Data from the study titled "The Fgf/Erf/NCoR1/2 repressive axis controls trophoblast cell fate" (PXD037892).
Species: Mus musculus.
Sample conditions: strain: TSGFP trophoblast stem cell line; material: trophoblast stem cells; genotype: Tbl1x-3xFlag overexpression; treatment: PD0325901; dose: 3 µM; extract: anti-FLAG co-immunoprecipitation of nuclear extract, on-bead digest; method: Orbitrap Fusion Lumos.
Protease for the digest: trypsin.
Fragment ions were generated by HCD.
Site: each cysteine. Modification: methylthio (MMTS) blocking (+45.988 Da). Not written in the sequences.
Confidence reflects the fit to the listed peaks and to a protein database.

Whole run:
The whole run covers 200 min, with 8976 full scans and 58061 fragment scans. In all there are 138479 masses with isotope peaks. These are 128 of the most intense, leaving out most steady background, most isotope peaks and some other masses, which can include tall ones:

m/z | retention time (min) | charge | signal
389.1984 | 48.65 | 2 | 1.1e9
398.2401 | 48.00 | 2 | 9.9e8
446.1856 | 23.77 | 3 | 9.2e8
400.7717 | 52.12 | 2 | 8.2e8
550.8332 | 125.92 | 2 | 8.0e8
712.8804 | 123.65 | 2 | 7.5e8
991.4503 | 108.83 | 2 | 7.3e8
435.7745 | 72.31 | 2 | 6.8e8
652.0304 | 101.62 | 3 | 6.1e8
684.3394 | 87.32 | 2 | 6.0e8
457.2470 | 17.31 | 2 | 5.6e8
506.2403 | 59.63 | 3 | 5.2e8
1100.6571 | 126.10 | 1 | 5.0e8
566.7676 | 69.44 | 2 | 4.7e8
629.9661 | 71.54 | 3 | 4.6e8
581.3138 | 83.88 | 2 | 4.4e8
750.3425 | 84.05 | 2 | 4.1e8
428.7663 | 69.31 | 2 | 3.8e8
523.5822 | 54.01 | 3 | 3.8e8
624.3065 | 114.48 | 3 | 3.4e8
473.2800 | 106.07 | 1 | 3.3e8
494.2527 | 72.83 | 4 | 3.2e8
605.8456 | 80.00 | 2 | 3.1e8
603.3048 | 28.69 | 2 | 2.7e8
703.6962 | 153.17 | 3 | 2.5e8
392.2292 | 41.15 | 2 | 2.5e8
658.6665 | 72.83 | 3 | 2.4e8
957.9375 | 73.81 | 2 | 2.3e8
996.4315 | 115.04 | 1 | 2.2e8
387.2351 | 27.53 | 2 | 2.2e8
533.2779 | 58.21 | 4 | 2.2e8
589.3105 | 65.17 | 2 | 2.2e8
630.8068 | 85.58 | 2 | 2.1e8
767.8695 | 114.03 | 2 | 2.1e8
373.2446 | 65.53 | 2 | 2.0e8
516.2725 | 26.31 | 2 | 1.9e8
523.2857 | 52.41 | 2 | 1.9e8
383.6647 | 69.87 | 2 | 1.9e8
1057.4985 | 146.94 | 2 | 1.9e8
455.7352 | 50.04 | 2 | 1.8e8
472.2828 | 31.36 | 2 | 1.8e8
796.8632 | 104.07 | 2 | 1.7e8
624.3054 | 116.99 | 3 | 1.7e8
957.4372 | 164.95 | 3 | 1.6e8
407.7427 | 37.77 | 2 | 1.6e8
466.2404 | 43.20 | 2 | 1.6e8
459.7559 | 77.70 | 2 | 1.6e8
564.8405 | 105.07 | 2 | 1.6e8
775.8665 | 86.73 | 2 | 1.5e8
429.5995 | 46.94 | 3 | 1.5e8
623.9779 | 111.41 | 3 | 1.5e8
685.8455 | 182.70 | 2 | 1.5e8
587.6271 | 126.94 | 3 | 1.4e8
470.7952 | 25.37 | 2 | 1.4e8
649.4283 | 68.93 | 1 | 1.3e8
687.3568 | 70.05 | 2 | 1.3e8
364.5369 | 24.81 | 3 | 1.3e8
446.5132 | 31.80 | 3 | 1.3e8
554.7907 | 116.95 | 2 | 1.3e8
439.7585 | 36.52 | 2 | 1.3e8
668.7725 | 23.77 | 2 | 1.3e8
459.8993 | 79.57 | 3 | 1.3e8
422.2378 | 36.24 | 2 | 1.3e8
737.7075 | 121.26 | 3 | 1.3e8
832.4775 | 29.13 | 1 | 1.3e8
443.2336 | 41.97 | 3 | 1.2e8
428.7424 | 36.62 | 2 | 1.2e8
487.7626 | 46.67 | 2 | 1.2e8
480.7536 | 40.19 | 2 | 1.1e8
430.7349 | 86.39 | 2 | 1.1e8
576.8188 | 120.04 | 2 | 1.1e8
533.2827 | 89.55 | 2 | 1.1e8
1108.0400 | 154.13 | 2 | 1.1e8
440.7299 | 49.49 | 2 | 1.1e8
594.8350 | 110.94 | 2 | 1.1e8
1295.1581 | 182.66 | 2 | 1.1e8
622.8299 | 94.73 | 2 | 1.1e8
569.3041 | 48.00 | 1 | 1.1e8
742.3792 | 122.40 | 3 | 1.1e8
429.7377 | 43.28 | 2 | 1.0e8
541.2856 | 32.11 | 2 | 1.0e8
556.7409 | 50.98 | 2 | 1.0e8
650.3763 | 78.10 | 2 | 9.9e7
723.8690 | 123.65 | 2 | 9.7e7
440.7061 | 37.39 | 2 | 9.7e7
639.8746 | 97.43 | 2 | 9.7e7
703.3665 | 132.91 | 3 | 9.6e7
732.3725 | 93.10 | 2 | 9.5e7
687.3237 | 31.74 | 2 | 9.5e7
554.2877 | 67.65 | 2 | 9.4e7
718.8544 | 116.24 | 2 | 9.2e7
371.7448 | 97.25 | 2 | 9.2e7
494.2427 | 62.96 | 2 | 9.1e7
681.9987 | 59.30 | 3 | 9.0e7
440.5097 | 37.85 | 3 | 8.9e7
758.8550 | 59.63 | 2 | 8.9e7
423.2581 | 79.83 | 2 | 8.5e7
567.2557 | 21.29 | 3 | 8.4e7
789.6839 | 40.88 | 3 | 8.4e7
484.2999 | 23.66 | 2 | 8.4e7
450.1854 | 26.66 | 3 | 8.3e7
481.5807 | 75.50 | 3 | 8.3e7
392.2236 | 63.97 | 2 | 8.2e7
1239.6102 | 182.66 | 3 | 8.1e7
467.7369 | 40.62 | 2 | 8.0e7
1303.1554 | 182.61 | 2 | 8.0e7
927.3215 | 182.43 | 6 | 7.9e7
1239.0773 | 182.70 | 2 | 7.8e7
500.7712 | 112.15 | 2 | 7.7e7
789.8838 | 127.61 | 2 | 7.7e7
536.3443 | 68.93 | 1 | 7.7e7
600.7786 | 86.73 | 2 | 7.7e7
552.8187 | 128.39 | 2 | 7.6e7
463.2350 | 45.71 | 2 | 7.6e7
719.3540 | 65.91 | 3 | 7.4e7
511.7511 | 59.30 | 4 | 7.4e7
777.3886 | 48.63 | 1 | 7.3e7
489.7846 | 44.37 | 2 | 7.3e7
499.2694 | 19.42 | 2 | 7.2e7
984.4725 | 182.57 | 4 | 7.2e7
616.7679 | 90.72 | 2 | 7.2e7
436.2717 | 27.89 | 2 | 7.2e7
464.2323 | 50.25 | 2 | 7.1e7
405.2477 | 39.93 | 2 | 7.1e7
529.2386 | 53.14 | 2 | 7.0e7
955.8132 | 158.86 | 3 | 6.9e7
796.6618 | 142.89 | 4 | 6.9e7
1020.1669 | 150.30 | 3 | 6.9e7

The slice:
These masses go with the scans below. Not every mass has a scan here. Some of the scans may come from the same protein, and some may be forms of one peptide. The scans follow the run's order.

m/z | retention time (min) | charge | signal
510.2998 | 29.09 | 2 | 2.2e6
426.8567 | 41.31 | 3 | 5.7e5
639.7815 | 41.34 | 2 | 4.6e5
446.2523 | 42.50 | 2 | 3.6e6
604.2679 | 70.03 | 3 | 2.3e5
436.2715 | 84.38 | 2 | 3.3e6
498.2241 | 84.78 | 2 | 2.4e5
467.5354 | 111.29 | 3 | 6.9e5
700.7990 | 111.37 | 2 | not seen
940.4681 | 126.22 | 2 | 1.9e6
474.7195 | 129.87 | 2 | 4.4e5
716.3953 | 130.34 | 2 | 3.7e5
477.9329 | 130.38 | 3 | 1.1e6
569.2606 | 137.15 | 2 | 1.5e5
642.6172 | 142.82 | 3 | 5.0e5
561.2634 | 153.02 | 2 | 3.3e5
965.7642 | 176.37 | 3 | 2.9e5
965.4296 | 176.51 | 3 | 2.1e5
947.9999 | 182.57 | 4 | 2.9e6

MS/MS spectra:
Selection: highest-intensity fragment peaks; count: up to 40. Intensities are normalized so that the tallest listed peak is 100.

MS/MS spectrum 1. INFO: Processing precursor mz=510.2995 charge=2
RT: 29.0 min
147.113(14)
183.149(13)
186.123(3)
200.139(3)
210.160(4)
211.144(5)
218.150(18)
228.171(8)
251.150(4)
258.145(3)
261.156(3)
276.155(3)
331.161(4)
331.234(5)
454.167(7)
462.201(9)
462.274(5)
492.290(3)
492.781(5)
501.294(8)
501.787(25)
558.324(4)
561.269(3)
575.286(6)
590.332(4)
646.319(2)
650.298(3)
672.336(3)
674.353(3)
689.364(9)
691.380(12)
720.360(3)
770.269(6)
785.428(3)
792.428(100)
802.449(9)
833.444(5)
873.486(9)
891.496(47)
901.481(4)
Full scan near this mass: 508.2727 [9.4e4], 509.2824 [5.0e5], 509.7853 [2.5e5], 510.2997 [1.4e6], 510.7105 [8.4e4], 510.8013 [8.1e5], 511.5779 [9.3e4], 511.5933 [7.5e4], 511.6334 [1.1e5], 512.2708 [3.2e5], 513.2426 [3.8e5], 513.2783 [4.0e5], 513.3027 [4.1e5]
Leading candidate: KVTTQMIAK [0.99]
Source protein: MORC family CW-type zinc finger protein 4 (Morc4, Q8BMD7)
What each peak is:
147.113(14) y1
183.149(13) ?
186.123(3) ?
200.139(3) y2-H2O
210.160(4) b2-H2O
211.144(5) b2-NH3
218.150(18) y2
228.171(8) b2
251.150(4) ?
258.145(3) ?
261.156(3) ?
276.155(3) ?
331.161(4) internal TTQ
331.234(5) y3
454.167(7) ?
462.201(9) internal TTQM
462.274(5) y4
492.290(3) ?
492.781(5) ?
501.294(8) precursor-H2O(2+)
501.787(25) precursor-NH3(2+)
558.324(4) b5
561.269(3) ?
575.286(6) ?
590.332(4) y5
646.319(2) ?
650.298(3) ?
672.336(3) b6-NH3
674.353(3) y6-NH3
689.364(9) b6
691.380(12) y6
720.360(3) ?
770.269(6) ?
785.428(3) b7-NH3
792.428(100) y7
802.449(9) b7
833.444(5) ?
873.486(9) b8
891.496(47) y8
901.481(4) ?

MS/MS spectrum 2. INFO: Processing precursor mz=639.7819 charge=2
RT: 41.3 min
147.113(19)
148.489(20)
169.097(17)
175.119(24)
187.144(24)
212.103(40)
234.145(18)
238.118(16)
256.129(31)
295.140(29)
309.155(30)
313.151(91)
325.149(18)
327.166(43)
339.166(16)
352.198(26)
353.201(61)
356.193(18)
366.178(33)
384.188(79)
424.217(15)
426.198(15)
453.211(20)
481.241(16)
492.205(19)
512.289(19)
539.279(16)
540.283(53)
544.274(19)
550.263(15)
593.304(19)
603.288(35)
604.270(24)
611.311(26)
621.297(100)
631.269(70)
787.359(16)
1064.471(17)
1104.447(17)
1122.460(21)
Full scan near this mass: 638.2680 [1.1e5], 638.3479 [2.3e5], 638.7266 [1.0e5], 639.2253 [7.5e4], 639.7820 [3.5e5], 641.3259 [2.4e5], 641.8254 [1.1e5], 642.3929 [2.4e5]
Leading candidate: RCSVPEEQER [0.90]
Source protein: MORC family CW-type zinc finger protein 4 (Morc4, Q8BMD7)
What each peak is:
147.113(19) ?
148.489(20) ?
169.097(17) ?
175.119(24) y1
187.144(24) ?
212.103(40) ?
234.145(18) ?
238.118(16) ?
256.129(31) ?
295.140(29) ?
309.155(30) ?
313.151(91) ?
325.149(18) ?
327.166(43) ?
339.166(16) ?
352.198(26) ?
353.201(61) ?
356.193(18) ?
366.178(33) ?
384.188(79) ?
424.217(15) ?
426.198(15) ?
453.211(20) ?
481.241(16) ?
492.205(19) b4
512.289(19) ?
539.279(16) ?
540.283(53) ?
544.274(19) ?
550.263(15) ?
593.304(19) ?
603.288(35) ?
604.270(24) ?
611.311(26) ?
621.297(100) ?
631.269(70) precursor-NH3(2+)
787.359(16) y6
1064.471(17) ?
1104.447(17) b9
1122.460(21) y9

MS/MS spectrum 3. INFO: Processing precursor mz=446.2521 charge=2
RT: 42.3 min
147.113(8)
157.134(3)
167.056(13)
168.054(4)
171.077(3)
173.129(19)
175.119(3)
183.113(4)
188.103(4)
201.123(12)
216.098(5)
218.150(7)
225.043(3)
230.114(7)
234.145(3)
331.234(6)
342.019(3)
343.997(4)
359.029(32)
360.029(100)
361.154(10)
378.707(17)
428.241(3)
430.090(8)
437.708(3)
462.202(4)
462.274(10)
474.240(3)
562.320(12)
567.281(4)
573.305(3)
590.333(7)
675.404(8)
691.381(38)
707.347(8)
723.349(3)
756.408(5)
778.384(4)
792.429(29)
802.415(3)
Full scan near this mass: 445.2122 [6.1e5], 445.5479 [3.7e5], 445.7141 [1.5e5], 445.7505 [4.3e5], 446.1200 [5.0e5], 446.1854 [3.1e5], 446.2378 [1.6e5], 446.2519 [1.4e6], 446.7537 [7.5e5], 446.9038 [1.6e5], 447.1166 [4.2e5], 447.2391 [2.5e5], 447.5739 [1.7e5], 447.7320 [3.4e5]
Against scan 1, the neutral mass is about 128.09 Da lighter. The peaks in common include scan 1's y1, y2, y3, y4, y5, y6 and y7.
Leading candidate: VTTQMIAK [0.99]
Source protein: MORC family CW-type zinc finger protein 4 (Morc4, Q8BMD7)
What each peak is:
147.113(8) y1
157.134(3) ?
167.056(13) ?
168.054(4) ?
171.077(3) ?
173.129(19) a2
175.119(3) ?
183.113(4) b2-H2O
188.103(4) ?
201.123(12) b2
216.098(5) ?
218.150(7) y2
225.043(3) ?
230.114(7) ?
234.145(3) ?
331.234(6) y3
342.019(3) ?
343.997(4) ?
359.029(32) ?
360.029(100) ?
361.154(10) internal TQM
378.707(17) ?
428.241(3) ?
430.090(8) ?
437.708(3) ?
462.202(4) internal TTQM
462.274(10) y4
474.240(3) internal TQMI
562.320(12) ?
567.281(4) ?
573.305(3) y5-NH3
590.333(7) y5
675.404(8) ?
691.381(38) y6
707.347(8) ?
723.349(3) ?
756.408(5) ?
778.384(4) ?
792.429(29) y7
802.415(3) ?

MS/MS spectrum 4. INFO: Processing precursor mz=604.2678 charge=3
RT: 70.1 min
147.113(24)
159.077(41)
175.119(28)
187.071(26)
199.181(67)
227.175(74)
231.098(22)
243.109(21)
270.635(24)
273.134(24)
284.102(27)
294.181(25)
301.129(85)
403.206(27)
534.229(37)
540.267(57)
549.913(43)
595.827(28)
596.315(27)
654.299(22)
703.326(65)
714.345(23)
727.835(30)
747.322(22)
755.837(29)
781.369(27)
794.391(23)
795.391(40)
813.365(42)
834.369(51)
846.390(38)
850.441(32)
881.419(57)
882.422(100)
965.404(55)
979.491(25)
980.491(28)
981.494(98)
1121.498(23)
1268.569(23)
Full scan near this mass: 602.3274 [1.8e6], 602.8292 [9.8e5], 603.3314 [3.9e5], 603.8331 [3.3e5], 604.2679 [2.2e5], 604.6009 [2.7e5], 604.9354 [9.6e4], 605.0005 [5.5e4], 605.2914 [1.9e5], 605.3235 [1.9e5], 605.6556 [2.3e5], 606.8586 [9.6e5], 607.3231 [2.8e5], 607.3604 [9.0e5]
Leading candidate: YHNQFGVMMYHNNR [0.99]
Source protein: MORC family CW-type zinc finger protein 4 (Morc4, Q8BMD7)
What each peak is:
147.113(24) ?
159.077(41) ?
175.119(28) y1
187.071(26) ?
199.181(67) ?
227.175(74) ?
231.098(22) ?
243.109(21) ?
270.635(24) y4(2+)
273.134(24) a2
284.102(27) ?
294.181(25) ?
301.129(85) b2
403.206(27) y3
534.229(37) ?
540.267(57) y4
549.913(43) y13(3+)
595.827(28) ?
596.315(27) ?
654.299(22) ?
703.326(65) y5
714.345(23) ?
727.835(30) ?
747.322(22) b6
755.837(29) y12(2+)
781.369(27) ?
794.391(23) ?
795.391(40) ?
813.365(42) ?
834.369(51) y6
846.390(38) b7
850.441(32) ?
881.419(57) ?
882.422(100) ?
965.404(55) y7
979.491(25) ?
980.491(28) ?
981.494(98) ?
1121.498(23) y9
1268.569(23) y10

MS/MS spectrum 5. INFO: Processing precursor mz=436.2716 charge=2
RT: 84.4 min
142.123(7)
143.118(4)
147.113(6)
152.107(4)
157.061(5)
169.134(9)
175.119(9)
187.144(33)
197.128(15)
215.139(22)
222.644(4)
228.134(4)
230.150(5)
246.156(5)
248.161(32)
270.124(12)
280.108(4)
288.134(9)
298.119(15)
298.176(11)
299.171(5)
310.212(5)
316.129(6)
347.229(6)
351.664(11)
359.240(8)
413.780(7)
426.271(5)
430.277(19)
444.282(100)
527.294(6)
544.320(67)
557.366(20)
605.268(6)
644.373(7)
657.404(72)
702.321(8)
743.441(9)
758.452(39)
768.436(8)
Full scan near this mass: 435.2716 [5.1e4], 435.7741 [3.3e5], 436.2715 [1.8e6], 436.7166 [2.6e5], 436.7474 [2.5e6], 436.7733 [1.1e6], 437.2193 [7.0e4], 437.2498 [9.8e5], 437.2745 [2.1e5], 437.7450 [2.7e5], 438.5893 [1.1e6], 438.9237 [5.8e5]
Leading candidate: LTINALAR [0.99]
Source protein: MORC family CW-type zinc finger protein 4 (Morc4, Q8BMD7)
What each peak is:
142.123(7) ?
143.118(4) ?
147.113(6) ?
152.107(4) ?
157.061(5) ?
169.134(9) ?
175.119(9) y1
187.144(33) a2
197.128(15) b2-H2O
215.139(22) b2
222.644(4) ?
228.134(4) internal IN
230.150(5) ?
246.156(5) y2
248.161(32) ?
270.124(12) ?
280.108(4) ?
288.134(9) ?
298.119(15) ?
298.176(11) ?
299.171(5) internal INA
310.212(5) b3-H2O
316.129(6) ?
347.229(6) ?
351.664(11) ?
359.240(8) y3
413.780(7) ?
426.271(5) ?
430.277(19) y4
444.282(100) ?
527.294(6) y5-NH3
544.320(67) y5
557.366(20) ?
605.268(6) ?
644.373(7) ?
657.404(72) y6
702.321(8) ?
743.441(9) ?
758.452(39) y7
768.436(8) ?
Likely also present: EWIPVTK [z=2] - y1 at 147.113, y2 at 248.161, b2 at 316.129, y3 at 347.229, y4 at 444.282, y5 at 557.366, y6 at 743.441

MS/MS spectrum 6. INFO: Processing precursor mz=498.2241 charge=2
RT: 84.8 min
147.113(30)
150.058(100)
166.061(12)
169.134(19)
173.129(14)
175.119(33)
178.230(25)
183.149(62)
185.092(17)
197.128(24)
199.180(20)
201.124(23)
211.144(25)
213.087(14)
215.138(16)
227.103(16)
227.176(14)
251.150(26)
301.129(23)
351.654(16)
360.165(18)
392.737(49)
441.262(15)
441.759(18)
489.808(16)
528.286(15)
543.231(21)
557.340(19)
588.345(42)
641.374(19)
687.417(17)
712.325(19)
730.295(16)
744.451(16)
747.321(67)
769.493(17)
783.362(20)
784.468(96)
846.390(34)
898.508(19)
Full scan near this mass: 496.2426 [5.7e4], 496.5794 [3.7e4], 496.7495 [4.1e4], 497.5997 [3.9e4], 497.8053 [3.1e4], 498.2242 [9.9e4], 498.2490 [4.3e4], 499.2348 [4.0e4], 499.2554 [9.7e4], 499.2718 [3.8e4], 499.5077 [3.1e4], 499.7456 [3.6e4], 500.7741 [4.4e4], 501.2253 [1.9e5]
Against scan 4, the neutral mass is about 815.35 Da lighter. Recurring here: that scan's b2, b6 and b7. Shifted by that mass: that scan's y7 to 150.058 (y1 here).
Leading candidate: YHNQFGVM [0.95]
Source protein: MORC family CW-type zinc finger protein 4 (Morc4, Q8BMD7)
What each peak is:
147.113(30) ?
150.058(100) y1
166.061(12) ?
169.134(19) ?
173.129(14) ?
175.119(33) ?
178.230(25) ?
183.149(62) ?
185.092(17) ?
197.128(24) ?
199.180(20) ?
201.124(23) ?
211.144(25) ?
213.087(14) ?
215.138(16) ?
227.103(16) ?
227.176(14) ?
251.150(26) ?
301.129(23) b2
351.654(16) ?
360.165(18) ?
392.737(49) ?
441.262(15) ?
441.759(18) ?
489.808(16) ?
528.286(15) ?
543.231(21) b4
557.340(19) ?
588.345(42) ?
641.374(19) ?
687.417(17) ?
712.325(19) ?
730.295(16) b6-NH3
744.451(16) ?
747.321(67) b6
769.493(17) ?
783.362(20) ?
784.468(96) ?
846.390(34) b7
898.508(19) ?

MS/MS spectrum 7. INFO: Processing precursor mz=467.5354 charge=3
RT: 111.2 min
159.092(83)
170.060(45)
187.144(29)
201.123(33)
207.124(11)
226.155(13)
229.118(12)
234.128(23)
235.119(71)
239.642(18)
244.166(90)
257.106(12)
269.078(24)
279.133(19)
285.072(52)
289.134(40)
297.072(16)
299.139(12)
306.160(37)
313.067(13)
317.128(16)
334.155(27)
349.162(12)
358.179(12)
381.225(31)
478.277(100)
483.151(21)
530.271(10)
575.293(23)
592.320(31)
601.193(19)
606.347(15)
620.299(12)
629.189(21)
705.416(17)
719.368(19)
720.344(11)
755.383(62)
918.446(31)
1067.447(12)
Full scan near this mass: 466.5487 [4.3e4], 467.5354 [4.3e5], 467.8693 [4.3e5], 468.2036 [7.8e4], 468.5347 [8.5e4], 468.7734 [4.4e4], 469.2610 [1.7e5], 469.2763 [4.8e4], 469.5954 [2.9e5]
Leading candidate: WFCYYNPHPK [0.99]
Source protein: MORC family CW-type zinc finger protein 4 (Morc4, Q8BMD7)
What each peak is:
159.092(83) imm. W
170.060(45) ?
187.144(29) ?
201.123(33) ?
207.124(11) internal PH-CO
226.155(13) y2-H2O
229.118(12) ?
234.128(23) ?
235.119(71) internal PH
239.642(18) y4(2+)
244.166(90) y2
257.106(12) ?
269.078(24) internal FC-CO
279.133(19) ?
285.072(52) internal CY-CO
289.134(40) ?
297.072(16) internal FC
299.139(12) ?
306.160(37) a2
313.067(13) internal CY
317.128(16) ?
334.155(27) b2
349.162(12) internal NPH
358.179(12) ?
381.225(31) y3
478.277(100) y4
483.151(21) b3
530.271(10) ?
575.293(23) y5-NH3
592.320(31) y5
601.193(19) ?
606.347(15) ?
620.299(12) ?
629.189(21) ?
705.416(17) ?
719.368(19) ?
720.344(11) ?
755.383(62) y6
918.446(31) y7
1067.447(12) y8

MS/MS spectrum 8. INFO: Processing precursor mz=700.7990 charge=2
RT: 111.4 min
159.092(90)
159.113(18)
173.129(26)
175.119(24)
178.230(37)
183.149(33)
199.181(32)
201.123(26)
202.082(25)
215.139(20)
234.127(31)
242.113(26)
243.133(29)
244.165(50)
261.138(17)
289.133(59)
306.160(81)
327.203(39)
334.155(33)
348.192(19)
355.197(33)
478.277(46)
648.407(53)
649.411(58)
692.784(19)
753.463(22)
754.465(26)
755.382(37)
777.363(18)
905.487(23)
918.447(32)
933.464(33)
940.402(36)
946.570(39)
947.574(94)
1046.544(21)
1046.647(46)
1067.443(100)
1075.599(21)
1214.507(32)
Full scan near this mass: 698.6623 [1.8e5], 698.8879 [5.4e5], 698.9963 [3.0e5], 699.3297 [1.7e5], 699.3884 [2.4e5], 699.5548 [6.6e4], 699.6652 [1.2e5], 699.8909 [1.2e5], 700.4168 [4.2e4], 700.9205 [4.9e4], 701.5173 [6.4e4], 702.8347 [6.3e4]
Same neutral mass as scan 7, in a different charge state and at about the same time. The peaks in common include scan 7's b2, y2, y4, y6, y7 and y8.
Leading candidate: WFCYYNPHPK [0.99]
Source protein: MORC family CW-type zinc finger protein 4 (Morc4, Q8BMD7)
What each peak is:
159.092(90) imm. W
159.113(18) ?
173.129(26) ?
175.119(24) ?
178.230(37) ?
183.149(33) ?
199.181(32) ?
201.123(26) ?
202.082(25) ?
215.139(20) ?
234.127(31) ?
242.113(26) ?
243.133(29) ?
244.165(50) y2
261.138(17) ?
289.133(59) ?
306.160(81) a2
327.203(39) ?
334.155(33) b2
348.192(19) ?
355.197(33) ?
478.277(46) y4
648.407(53) ?
649.411(58) ?
692.784(19) ?
753.463(22) ?
754.465(26) ?
755.382(37) y6
777.363(18) ?
905.487(23) ?
918.447(32) y7
933.464(33) ?
940.402(36) ?
946.570(39) ?
947.574(94) ?
1046.544(21) ?
1046.647(46) ?
1067.443(100) y8
1075.599(21) ?
1214.507(32) y9

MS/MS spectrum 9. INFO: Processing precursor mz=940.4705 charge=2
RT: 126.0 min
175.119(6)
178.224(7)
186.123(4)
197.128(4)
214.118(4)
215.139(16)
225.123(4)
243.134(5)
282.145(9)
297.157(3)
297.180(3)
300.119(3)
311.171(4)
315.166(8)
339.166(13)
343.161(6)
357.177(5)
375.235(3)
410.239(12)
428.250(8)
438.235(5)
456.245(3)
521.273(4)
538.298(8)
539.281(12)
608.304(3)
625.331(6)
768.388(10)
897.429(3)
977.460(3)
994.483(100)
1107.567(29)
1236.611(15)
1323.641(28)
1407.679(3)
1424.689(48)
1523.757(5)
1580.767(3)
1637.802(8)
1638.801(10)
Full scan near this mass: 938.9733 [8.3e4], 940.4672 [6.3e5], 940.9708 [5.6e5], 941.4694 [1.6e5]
Leading candidate: EIGGVTSELPETEYSLR [0.99]
Source protein: MORC family CW-type zinc finger protein 4 (Morc4, Q8BMD7)
What each peak is:
175.119(6) y1
178.224(7) ?
186.123(4) ?
197.128(4) ?
214.118(4) internal GGV
215.139(16) a2
225.123(4) b2-H2O
243.134(5) b2
282.145(9) b3-H2O
297.157(3) ?
297.180(3) ?
300.119(3) ?
311.171(4) ?
315.166(8) internal GGVT
339.166(13) b4-H2O
343.161(6) ?
357.177(5) b4
375.235(3) y3
410.239(12) ?
428.250(8) a5
438.235(5) b5-H2O
456.245(3) b5
521.273(4) y4-NH3
538.298(8) y4
539.281(12) b6-H2O
608.304(3) ?
625.331(6) ?
768.388(10) y6
897.429(3) y7
977.460(3) y8-NH3
994.483(100) y8
1107.567(29) y9
1236.611(15) y10
1323.641(28) y11
1407.679(3) ?
1424.689(48) y12
1523.757(5) y13
1580.767(3) y14
1637.802(8) y15
1638.801(10) y15 isotope

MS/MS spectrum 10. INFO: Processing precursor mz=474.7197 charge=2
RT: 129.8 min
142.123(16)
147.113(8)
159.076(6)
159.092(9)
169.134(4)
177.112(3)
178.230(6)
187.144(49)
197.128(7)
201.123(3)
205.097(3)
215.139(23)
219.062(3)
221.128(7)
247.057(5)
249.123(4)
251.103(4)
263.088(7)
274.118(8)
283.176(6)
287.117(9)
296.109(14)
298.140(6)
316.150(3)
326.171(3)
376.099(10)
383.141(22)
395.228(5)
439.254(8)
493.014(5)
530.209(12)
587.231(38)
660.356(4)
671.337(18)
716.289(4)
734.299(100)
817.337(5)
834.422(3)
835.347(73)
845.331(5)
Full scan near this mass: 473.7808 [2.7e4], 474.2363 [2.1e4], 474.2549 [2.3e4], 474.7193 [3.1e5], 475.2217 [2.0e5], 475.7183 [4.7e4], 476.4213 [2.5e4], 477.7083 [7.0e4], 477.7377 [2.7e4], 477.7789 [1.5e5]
Leading candidate: ITFGFSCK [0.99]
Source protein: MORC family CW-type zinc finger protein 4 (Morc4, Q8BMD7)
What each peak is:
142.123(16) ?
147.113(8) y1
159.076(6) ?
159.092(9) ?
169.134(4) ?
177.112(3) ?
178.230(6) ?
187.144(49) a2
197.128(7) b2-H2O
201.123(3) ?
205.097(3) internal FG
215.139(23) b2
219.062(3) ?
221.128(7) internal TF-CO
247.057(5) ?
249.123(4) internal TF
251.103(4) ?
263.088(7) ?
274.118(8) ?
283.176(6) ?
287.117(9) ?
296.109(14) y2
298.140(6) ?
316.150(3) ?
326.171(3) ?
376.099(10) ?
383.141(22) y3
395.228(5) ?
439.254(8) ?
493.014(5) ?
530.209(12) y4
587.231(38) y5
660.356(4) ?
671.337(18) ?
716.289(4) y6-H2O
734.299(100) y6
817.337(5) y7-H2O
834.422(3) ?
835.347(73) y7
845.331(5) ?

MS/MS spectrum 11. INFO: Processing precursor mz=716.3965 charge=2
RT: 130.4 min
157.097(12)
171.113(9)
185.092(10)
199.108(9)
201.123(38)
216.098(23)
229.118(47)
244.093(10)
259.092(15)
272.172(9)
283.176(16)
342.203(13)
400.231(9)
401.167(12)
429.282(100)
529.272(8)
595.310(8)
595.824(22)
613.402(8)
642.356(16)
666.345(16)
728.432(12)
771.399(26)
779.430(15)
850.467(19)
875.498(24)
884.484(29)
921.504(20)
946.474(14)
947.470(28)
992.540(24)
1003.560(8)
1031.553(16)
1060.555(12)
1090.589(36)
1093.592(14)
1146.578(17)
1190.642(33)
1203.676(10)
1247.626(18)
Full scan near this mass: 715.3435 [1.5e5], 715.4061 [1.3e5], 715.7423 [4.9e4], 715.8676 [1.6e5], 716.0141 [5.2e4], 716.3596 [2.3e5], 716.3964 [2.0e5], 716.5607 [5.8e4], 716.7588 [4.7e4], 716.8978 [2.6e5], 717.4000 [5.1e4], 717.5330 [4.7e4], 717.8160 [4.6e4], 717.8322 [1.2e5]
Leading candidate: DLLSQFDAIPGKK [0.99]
Source protein: MORC family CW-type zinc finger protein 4 (Morc4, Q8BMD7)
What each peak is:
157.097(12) ?
171.113(9) ?
185.092(10) ?
199.108(9) ?
201.123(38) a2
216.098(23) ?
229.118(47) b2
244.093(10) ?
259.092(15) ?
272.172(9) ?
283.176(16) internal PGK
342.203(13) b3
400.231(9) ?
401.167(12) ?
429.282(100) y4
529.272(8) ?
595.310(8) ?
595.824(22) ?
613.402(8) y6
642.356(16) ?
666.345(16) ?
728.432(12) y7
771.399(26) ?
779.430(15) ?
850.467(19) ?
875.498(24) y8
884.484(29) ?
921.504(20) ?
946.474(14) ?
947.470(28) ?
992.540(24) ?
1003.560(8) y9
1031.553(16) ?
1060.555(12) ?
1090.589(36) y10
1093.592(14) ?
1146.578(17) ?
1190.642(33) ?
1203.676(10) y11
1247.626(18) ?

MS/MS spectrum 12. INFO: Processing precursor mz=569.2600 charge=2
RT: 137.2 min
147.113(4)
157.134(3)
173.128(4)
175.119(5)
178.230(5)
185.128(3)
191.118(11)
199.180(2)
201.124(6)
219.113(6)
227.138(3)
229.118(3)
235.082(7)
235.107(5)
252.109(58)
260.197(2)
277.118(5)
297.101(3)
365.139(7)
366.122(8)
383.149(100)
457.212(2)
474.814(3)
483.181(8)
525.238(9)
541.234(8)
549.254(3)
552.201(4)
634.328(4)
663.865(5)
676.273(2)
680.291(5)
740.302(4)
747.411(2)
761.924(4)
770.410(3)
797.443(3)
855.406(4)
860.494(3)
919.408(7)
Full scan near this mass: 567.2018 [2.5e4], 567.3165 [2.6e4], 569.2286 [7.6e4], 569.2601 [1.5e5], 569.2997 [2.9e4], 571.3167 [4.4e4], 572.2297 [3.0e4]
Leading candidate: AFCSILYM[+15.9949]K [0.55]
Source protein: MORC family CW-type zinc finger protein 4 (Morc4, Q8BMD7), if the peptide is right
What each peak is:
147.113(4) y1
157.134(3) ?
173.128(4) ?
175.119(5) ?
178.230(5) ?
185.128(3) ?
191.118(11) a2
199.180(2) ?
201.124(6) ?
219.113(6) b2
227.138(3) ?
229.118(3) ?
235.082(7) ?
235.107(5) ?
252.109(58) ?
260.197(2) ?
277.118(5) y2-NH3
297.101(3) ?
365.139(7) ?
366.122(8) ?
383.149(100) ?
457.212(2) y3
474.814(3) ?
483.181(8) ?
525.238(9) ?
541.234(8) ?
549.254(3) ?
552.201(4) ?
634.328(4) ?
663.865(5) ?
676.273(2) ?
680.291(5) ?
740.302(4) ?
747.411(2) ?
761.924(4) ?
770.410(3) y6
797.443(3) ?
855.406(4) y7-CH4SO
860.494(3) ?
919.408(7) y7

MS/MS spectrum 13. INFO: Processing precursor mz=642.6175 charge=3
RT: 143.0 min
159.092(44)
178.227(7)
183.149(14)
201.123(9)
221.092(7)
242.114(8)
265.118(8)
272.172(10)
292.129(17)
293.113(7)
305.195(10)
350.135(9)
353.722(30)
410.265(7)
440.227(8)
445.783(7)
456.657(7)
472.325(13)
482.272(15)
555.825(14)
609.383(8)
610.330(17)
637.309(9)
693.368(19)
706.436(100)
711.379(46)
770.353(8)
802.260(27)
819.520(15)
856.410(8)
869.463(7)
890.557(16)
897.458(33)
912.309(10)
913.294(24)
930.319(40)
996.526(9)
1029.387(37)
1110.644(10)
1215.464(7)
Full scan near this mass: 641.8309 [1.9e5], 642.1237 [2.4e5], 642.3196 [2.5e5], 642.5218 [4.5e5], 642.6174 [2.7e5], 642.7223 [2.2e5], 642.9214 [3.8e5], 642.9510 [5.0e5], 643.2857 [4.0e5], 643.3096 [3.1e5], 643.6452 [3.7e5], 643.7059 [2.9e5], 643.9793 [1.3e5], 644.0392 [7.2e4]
Leading candidate: RIPDQTWVQCDECLK [0.90]
Source protein: MORC family CW-type zinc finger protein 4 (Morc4, Q8BMD7)
What each peak is:
159.092(44) imm. W
178.227(7) ?
183.149(14) ?
201.123(9) ?
221.092(7) ?
242.114(8) ?
265.118(8) ?
272.172(10) ?
292.129(17) ?
293.113(7) ?
305.195(10) ?
350.135(9) ?
353.722(30) ?
410.265(7) ?
440.227(8) b7-H2O(2+)
445.783(7) ?
456.657(7) y7-H2O(2+)
472.325(13) ?
482.272(15) b4
555.825(14) ?
609.383(8) ?
610.330(17) b5
637.309(9) ?
693.368(19) b6-H2O
706.436(100) ?
711.379(46) b6
770.353(8) ?
802.260(27) y6
819.520(15) ?
856.410(8) ?
869.463(7) a7
890.557(16) ?
897.458(33) b7
912.309(10) y7-H2O
913.294(24) y7-NH3
930.319(40) y7
996.526(9) b8
1029.387(37) y8
1110.644(10) ?
1215.464(7) y9

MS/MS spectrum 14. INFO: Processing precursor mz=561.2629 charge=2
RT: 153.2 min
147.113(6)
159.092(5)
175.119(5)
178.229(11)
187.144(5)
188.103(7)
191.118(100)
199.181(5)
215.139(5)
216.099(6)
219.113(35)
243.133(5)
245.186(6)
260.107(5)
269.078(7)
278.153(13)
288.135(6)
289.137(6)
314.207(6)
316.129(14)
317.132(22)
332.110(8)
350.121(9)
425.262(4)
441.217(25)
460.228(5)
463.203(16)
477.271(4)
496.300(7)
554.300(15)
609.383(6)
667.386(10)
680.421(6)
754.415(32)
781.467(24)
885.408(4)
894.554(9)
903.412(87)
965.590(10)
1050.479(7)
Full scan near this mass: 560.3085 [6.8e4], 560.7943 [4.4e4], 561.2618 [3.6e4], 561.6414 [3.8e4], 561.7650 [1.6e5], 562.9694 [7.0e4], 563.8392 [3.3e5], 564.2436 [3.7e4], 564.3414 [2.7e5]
Leading candidate: AFCSILYMK [0.99]
Source protein: MORC family CW-type zinc finger protein 4 (Morc4, Q8BMD7)
What each peak is:
147.113(6) y1
159.092(5) ?
175.119(5) ?
178.229(11) ?
187.144(5) ?
188.103(7) ?
191.118(100) a2
199.181(5) ?
215.139(5) ?
216.099(6) ?
219.113(35) b2
243.133(5) ?
245.186(6) ?
260.107(5) ?
269.078(7) ?
278.153(13) y2
288.135(6) ?
289.137(6) ?
314.207(6) internal SIL
316.129(14) ?
317.132(22) ?
332.110(8) internal CSI-H2O
350.121(9) internal CSI
425.262(4) ?
441.217(25) y3
460.228(5) ?
463.203(16) internal CSIL
477.271(4) internal SILY
496.300(7) ?
554.300(15) y4
609.383(6) ?
667.386(10) y5
680.421(6) ?
754.415(32) y6
781.467(24) ?
885.408(4) y7-H2O
894.554(9) ?
903.412(87) y7
965.590(10) ?
1050.479(7) y8

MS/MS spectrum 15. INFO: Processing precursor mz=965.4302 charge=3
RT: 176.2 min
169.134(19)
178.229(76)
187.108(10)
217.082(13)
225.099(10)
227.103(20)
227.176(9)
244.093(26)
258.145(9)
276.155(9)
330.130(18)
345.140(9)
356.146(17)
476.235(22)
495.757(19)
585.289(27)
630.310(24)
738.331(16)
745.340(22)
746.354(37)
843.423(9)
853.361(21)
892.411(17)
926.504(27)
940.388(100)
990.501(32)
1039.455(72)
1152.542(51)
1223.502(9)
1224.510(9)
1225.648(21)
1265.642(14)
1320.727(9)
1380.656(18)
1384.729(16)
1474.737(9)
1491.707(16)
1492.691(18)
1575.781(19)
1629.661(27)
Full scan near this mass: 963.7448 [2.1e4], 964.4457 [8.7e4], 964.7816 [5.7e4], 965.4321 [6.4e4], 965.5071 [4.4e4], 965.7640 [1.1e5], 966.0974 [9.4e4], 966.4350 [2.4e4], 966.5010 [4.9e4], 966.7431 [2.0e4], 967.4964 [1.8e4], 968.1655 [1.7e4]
Leading candidate: DGKSELDFDTDQYDILVSDFDAEEK [0.99]
Source protein: MORC family CW-type zinc finger protein 4 (Morc4, Q8BMD7)
What each peak is:
169.134(19) ?
178.229(76) ?
187.108(10) internal VS
217.082(13) internal SE
225.099(10) ?
227.103(20) ?
227.176(9) internal IL
244.093(26) internal DQ
258.145(9) y2-H2O
276.155(9) y2
330.130(18) internal AEE
345.140(9) internal TDQ
356.146(17) ?
476.235(22) y4
495.757(19) ?
585.289(27) ?
630.310(24) b6
738.331(16) y6
745.340(22) b7
746.354(37) ?
843.423(9) ?
853.361(21) y7
892.411(17) b8
926.504(27) ?
940.388(100) y8
990.501(32) ?
1039.455(72) y9
1152.542(51) y10
1223.502(9) b11
1224.510(9) b11 isotope
1225.648(21) ?
1265.642(14) y11
1320.727(9) ?
1380.656(18) y12
1384.729(16) ?
1474.737(9) ?
1491.707(16) ?
1492.691(18) ?
1575.781(19) ?
1629.661(27) b14

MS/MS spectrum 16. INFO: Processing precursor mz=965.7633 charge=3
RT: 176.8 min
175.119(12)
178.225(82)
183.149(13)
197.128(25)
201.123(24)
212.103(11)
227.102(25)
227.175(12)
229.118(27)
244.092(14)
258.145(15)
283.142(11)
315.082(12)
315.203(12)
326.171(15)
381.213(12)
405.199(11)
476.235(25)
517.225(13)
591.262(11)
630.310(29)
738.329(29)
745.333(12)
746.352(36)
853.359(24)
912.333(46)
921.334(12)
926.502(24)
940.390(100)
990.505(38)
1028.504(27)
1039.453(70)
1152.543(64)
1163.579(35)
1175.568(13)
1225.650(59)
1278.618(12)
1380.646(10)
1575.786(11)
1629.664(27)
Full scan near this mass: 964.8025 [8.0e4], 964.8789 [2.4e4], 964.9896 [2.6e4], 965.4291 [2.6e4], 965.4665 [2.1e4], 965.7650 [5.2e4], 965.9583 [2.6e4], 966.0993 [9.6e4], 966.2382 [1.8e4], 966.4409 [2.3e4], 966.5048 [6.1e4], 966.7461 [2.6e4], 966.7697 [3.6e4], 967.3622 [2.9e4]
Leading candidate: DGKSELDFDTDQYDILVSDFDAEEK via the M+1 peak [0.99]
Source protein: MORC family CW-type zinc finger protein 4 (Morc4, Q8BMD7)
What each peak is:
175.119(12) ?
178.225(82) ?
183.149(13) ?
197.128(25) ?
201.123(24) internal LD-CO
212.103(11) ?
227.102(25) ?
227.175(12) internal IL
229.118(27) internal LD
244.092(14) internal DQ
258.145(15) y2-H2O
283.142(11) b3-H2O
315.082(12) ?
315.203(12) ?
326.171(15) ?
381.213(12) ?
405.199(11) y3
476.235(25) y4
517.225(13) b5
591.262(11) y5
630.310(29) b6
738.329(29) y6
745.333(12) b7
746.352(36) ?
853.359(24) y7
912.333(46) ?
921.334(12) ?
926.502(24) ?
940.390(100) y8
990.505(38) ?
1028.504(27) ?
1039.453(70) y9
1152.543(64) y10
1163.579(35) ?
1175.568(13) ?
1225.650(59) ?
1278.618(12) ?
1380.646(10) y12
1575.786(11) ?
1629.664(27) b14

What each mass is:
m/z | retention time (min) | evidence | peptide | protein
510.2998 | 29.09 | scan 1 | KVTTQMIAK | Morc4
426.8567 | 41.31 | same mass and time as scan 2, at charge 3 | RCSVPEEQER | Morc4
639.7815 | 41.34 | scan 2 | RCSVPEEQER | Morc4
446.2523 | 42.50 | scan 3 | VTTQMIAK | Morc4
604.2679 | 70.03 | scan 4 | YHNQFGVMMYHNNR | Morc4
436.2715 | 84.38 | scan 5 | LTINALAR | Morc4
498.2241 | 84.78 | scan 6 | YHNQFGVM | Morc4
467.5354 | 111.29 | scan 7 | WFCYYNPHPK | Morc4
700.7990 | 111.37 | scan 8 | WFCYYNPHPK | Morc4
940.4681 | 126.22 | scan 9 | EIGGVTSELPETEYSLR | Morc4
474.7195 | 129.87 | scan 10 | ITFGFSCK | Morc4
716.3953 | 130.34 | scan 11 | DLLSQFDAIPGKK | Morc4
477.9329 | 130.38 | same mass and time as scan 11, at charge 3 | DLLSQFDAIPGKK | Morc4
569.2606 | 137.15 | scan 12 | AFCSILYM[+15.9949]K (uncertain) | Morc4, if the peptide is right
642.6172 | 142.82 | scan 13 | RIPDQTWVQCDECLK | Morc4
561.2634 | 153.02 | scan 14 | AFCSILYMK | Morc4
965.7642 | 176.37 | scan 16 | DGKSELDFDTDQYDILVSDFDAEEK via the M+1 peak | Morc4
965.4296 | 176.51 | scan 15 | DGKSELDFDTDQYDILVSDFDAEEK | Morc4
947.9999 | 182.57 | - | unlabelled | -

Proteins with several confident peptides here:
- Scans 1, 2, 3, 4, 5, 6, 7, 8, 9, 10, 11, 13, 14, 15 and 16: 13 peptides of MORC family CW-type zinc finger protein 4 (Morc4, Q8BMD7). These scans cover residues 202-214, 228-278, 289-297, 318-339, 387-394, 417-431, 448-457 and 460-469 of its 928 residues. Scan 12 may belong here too.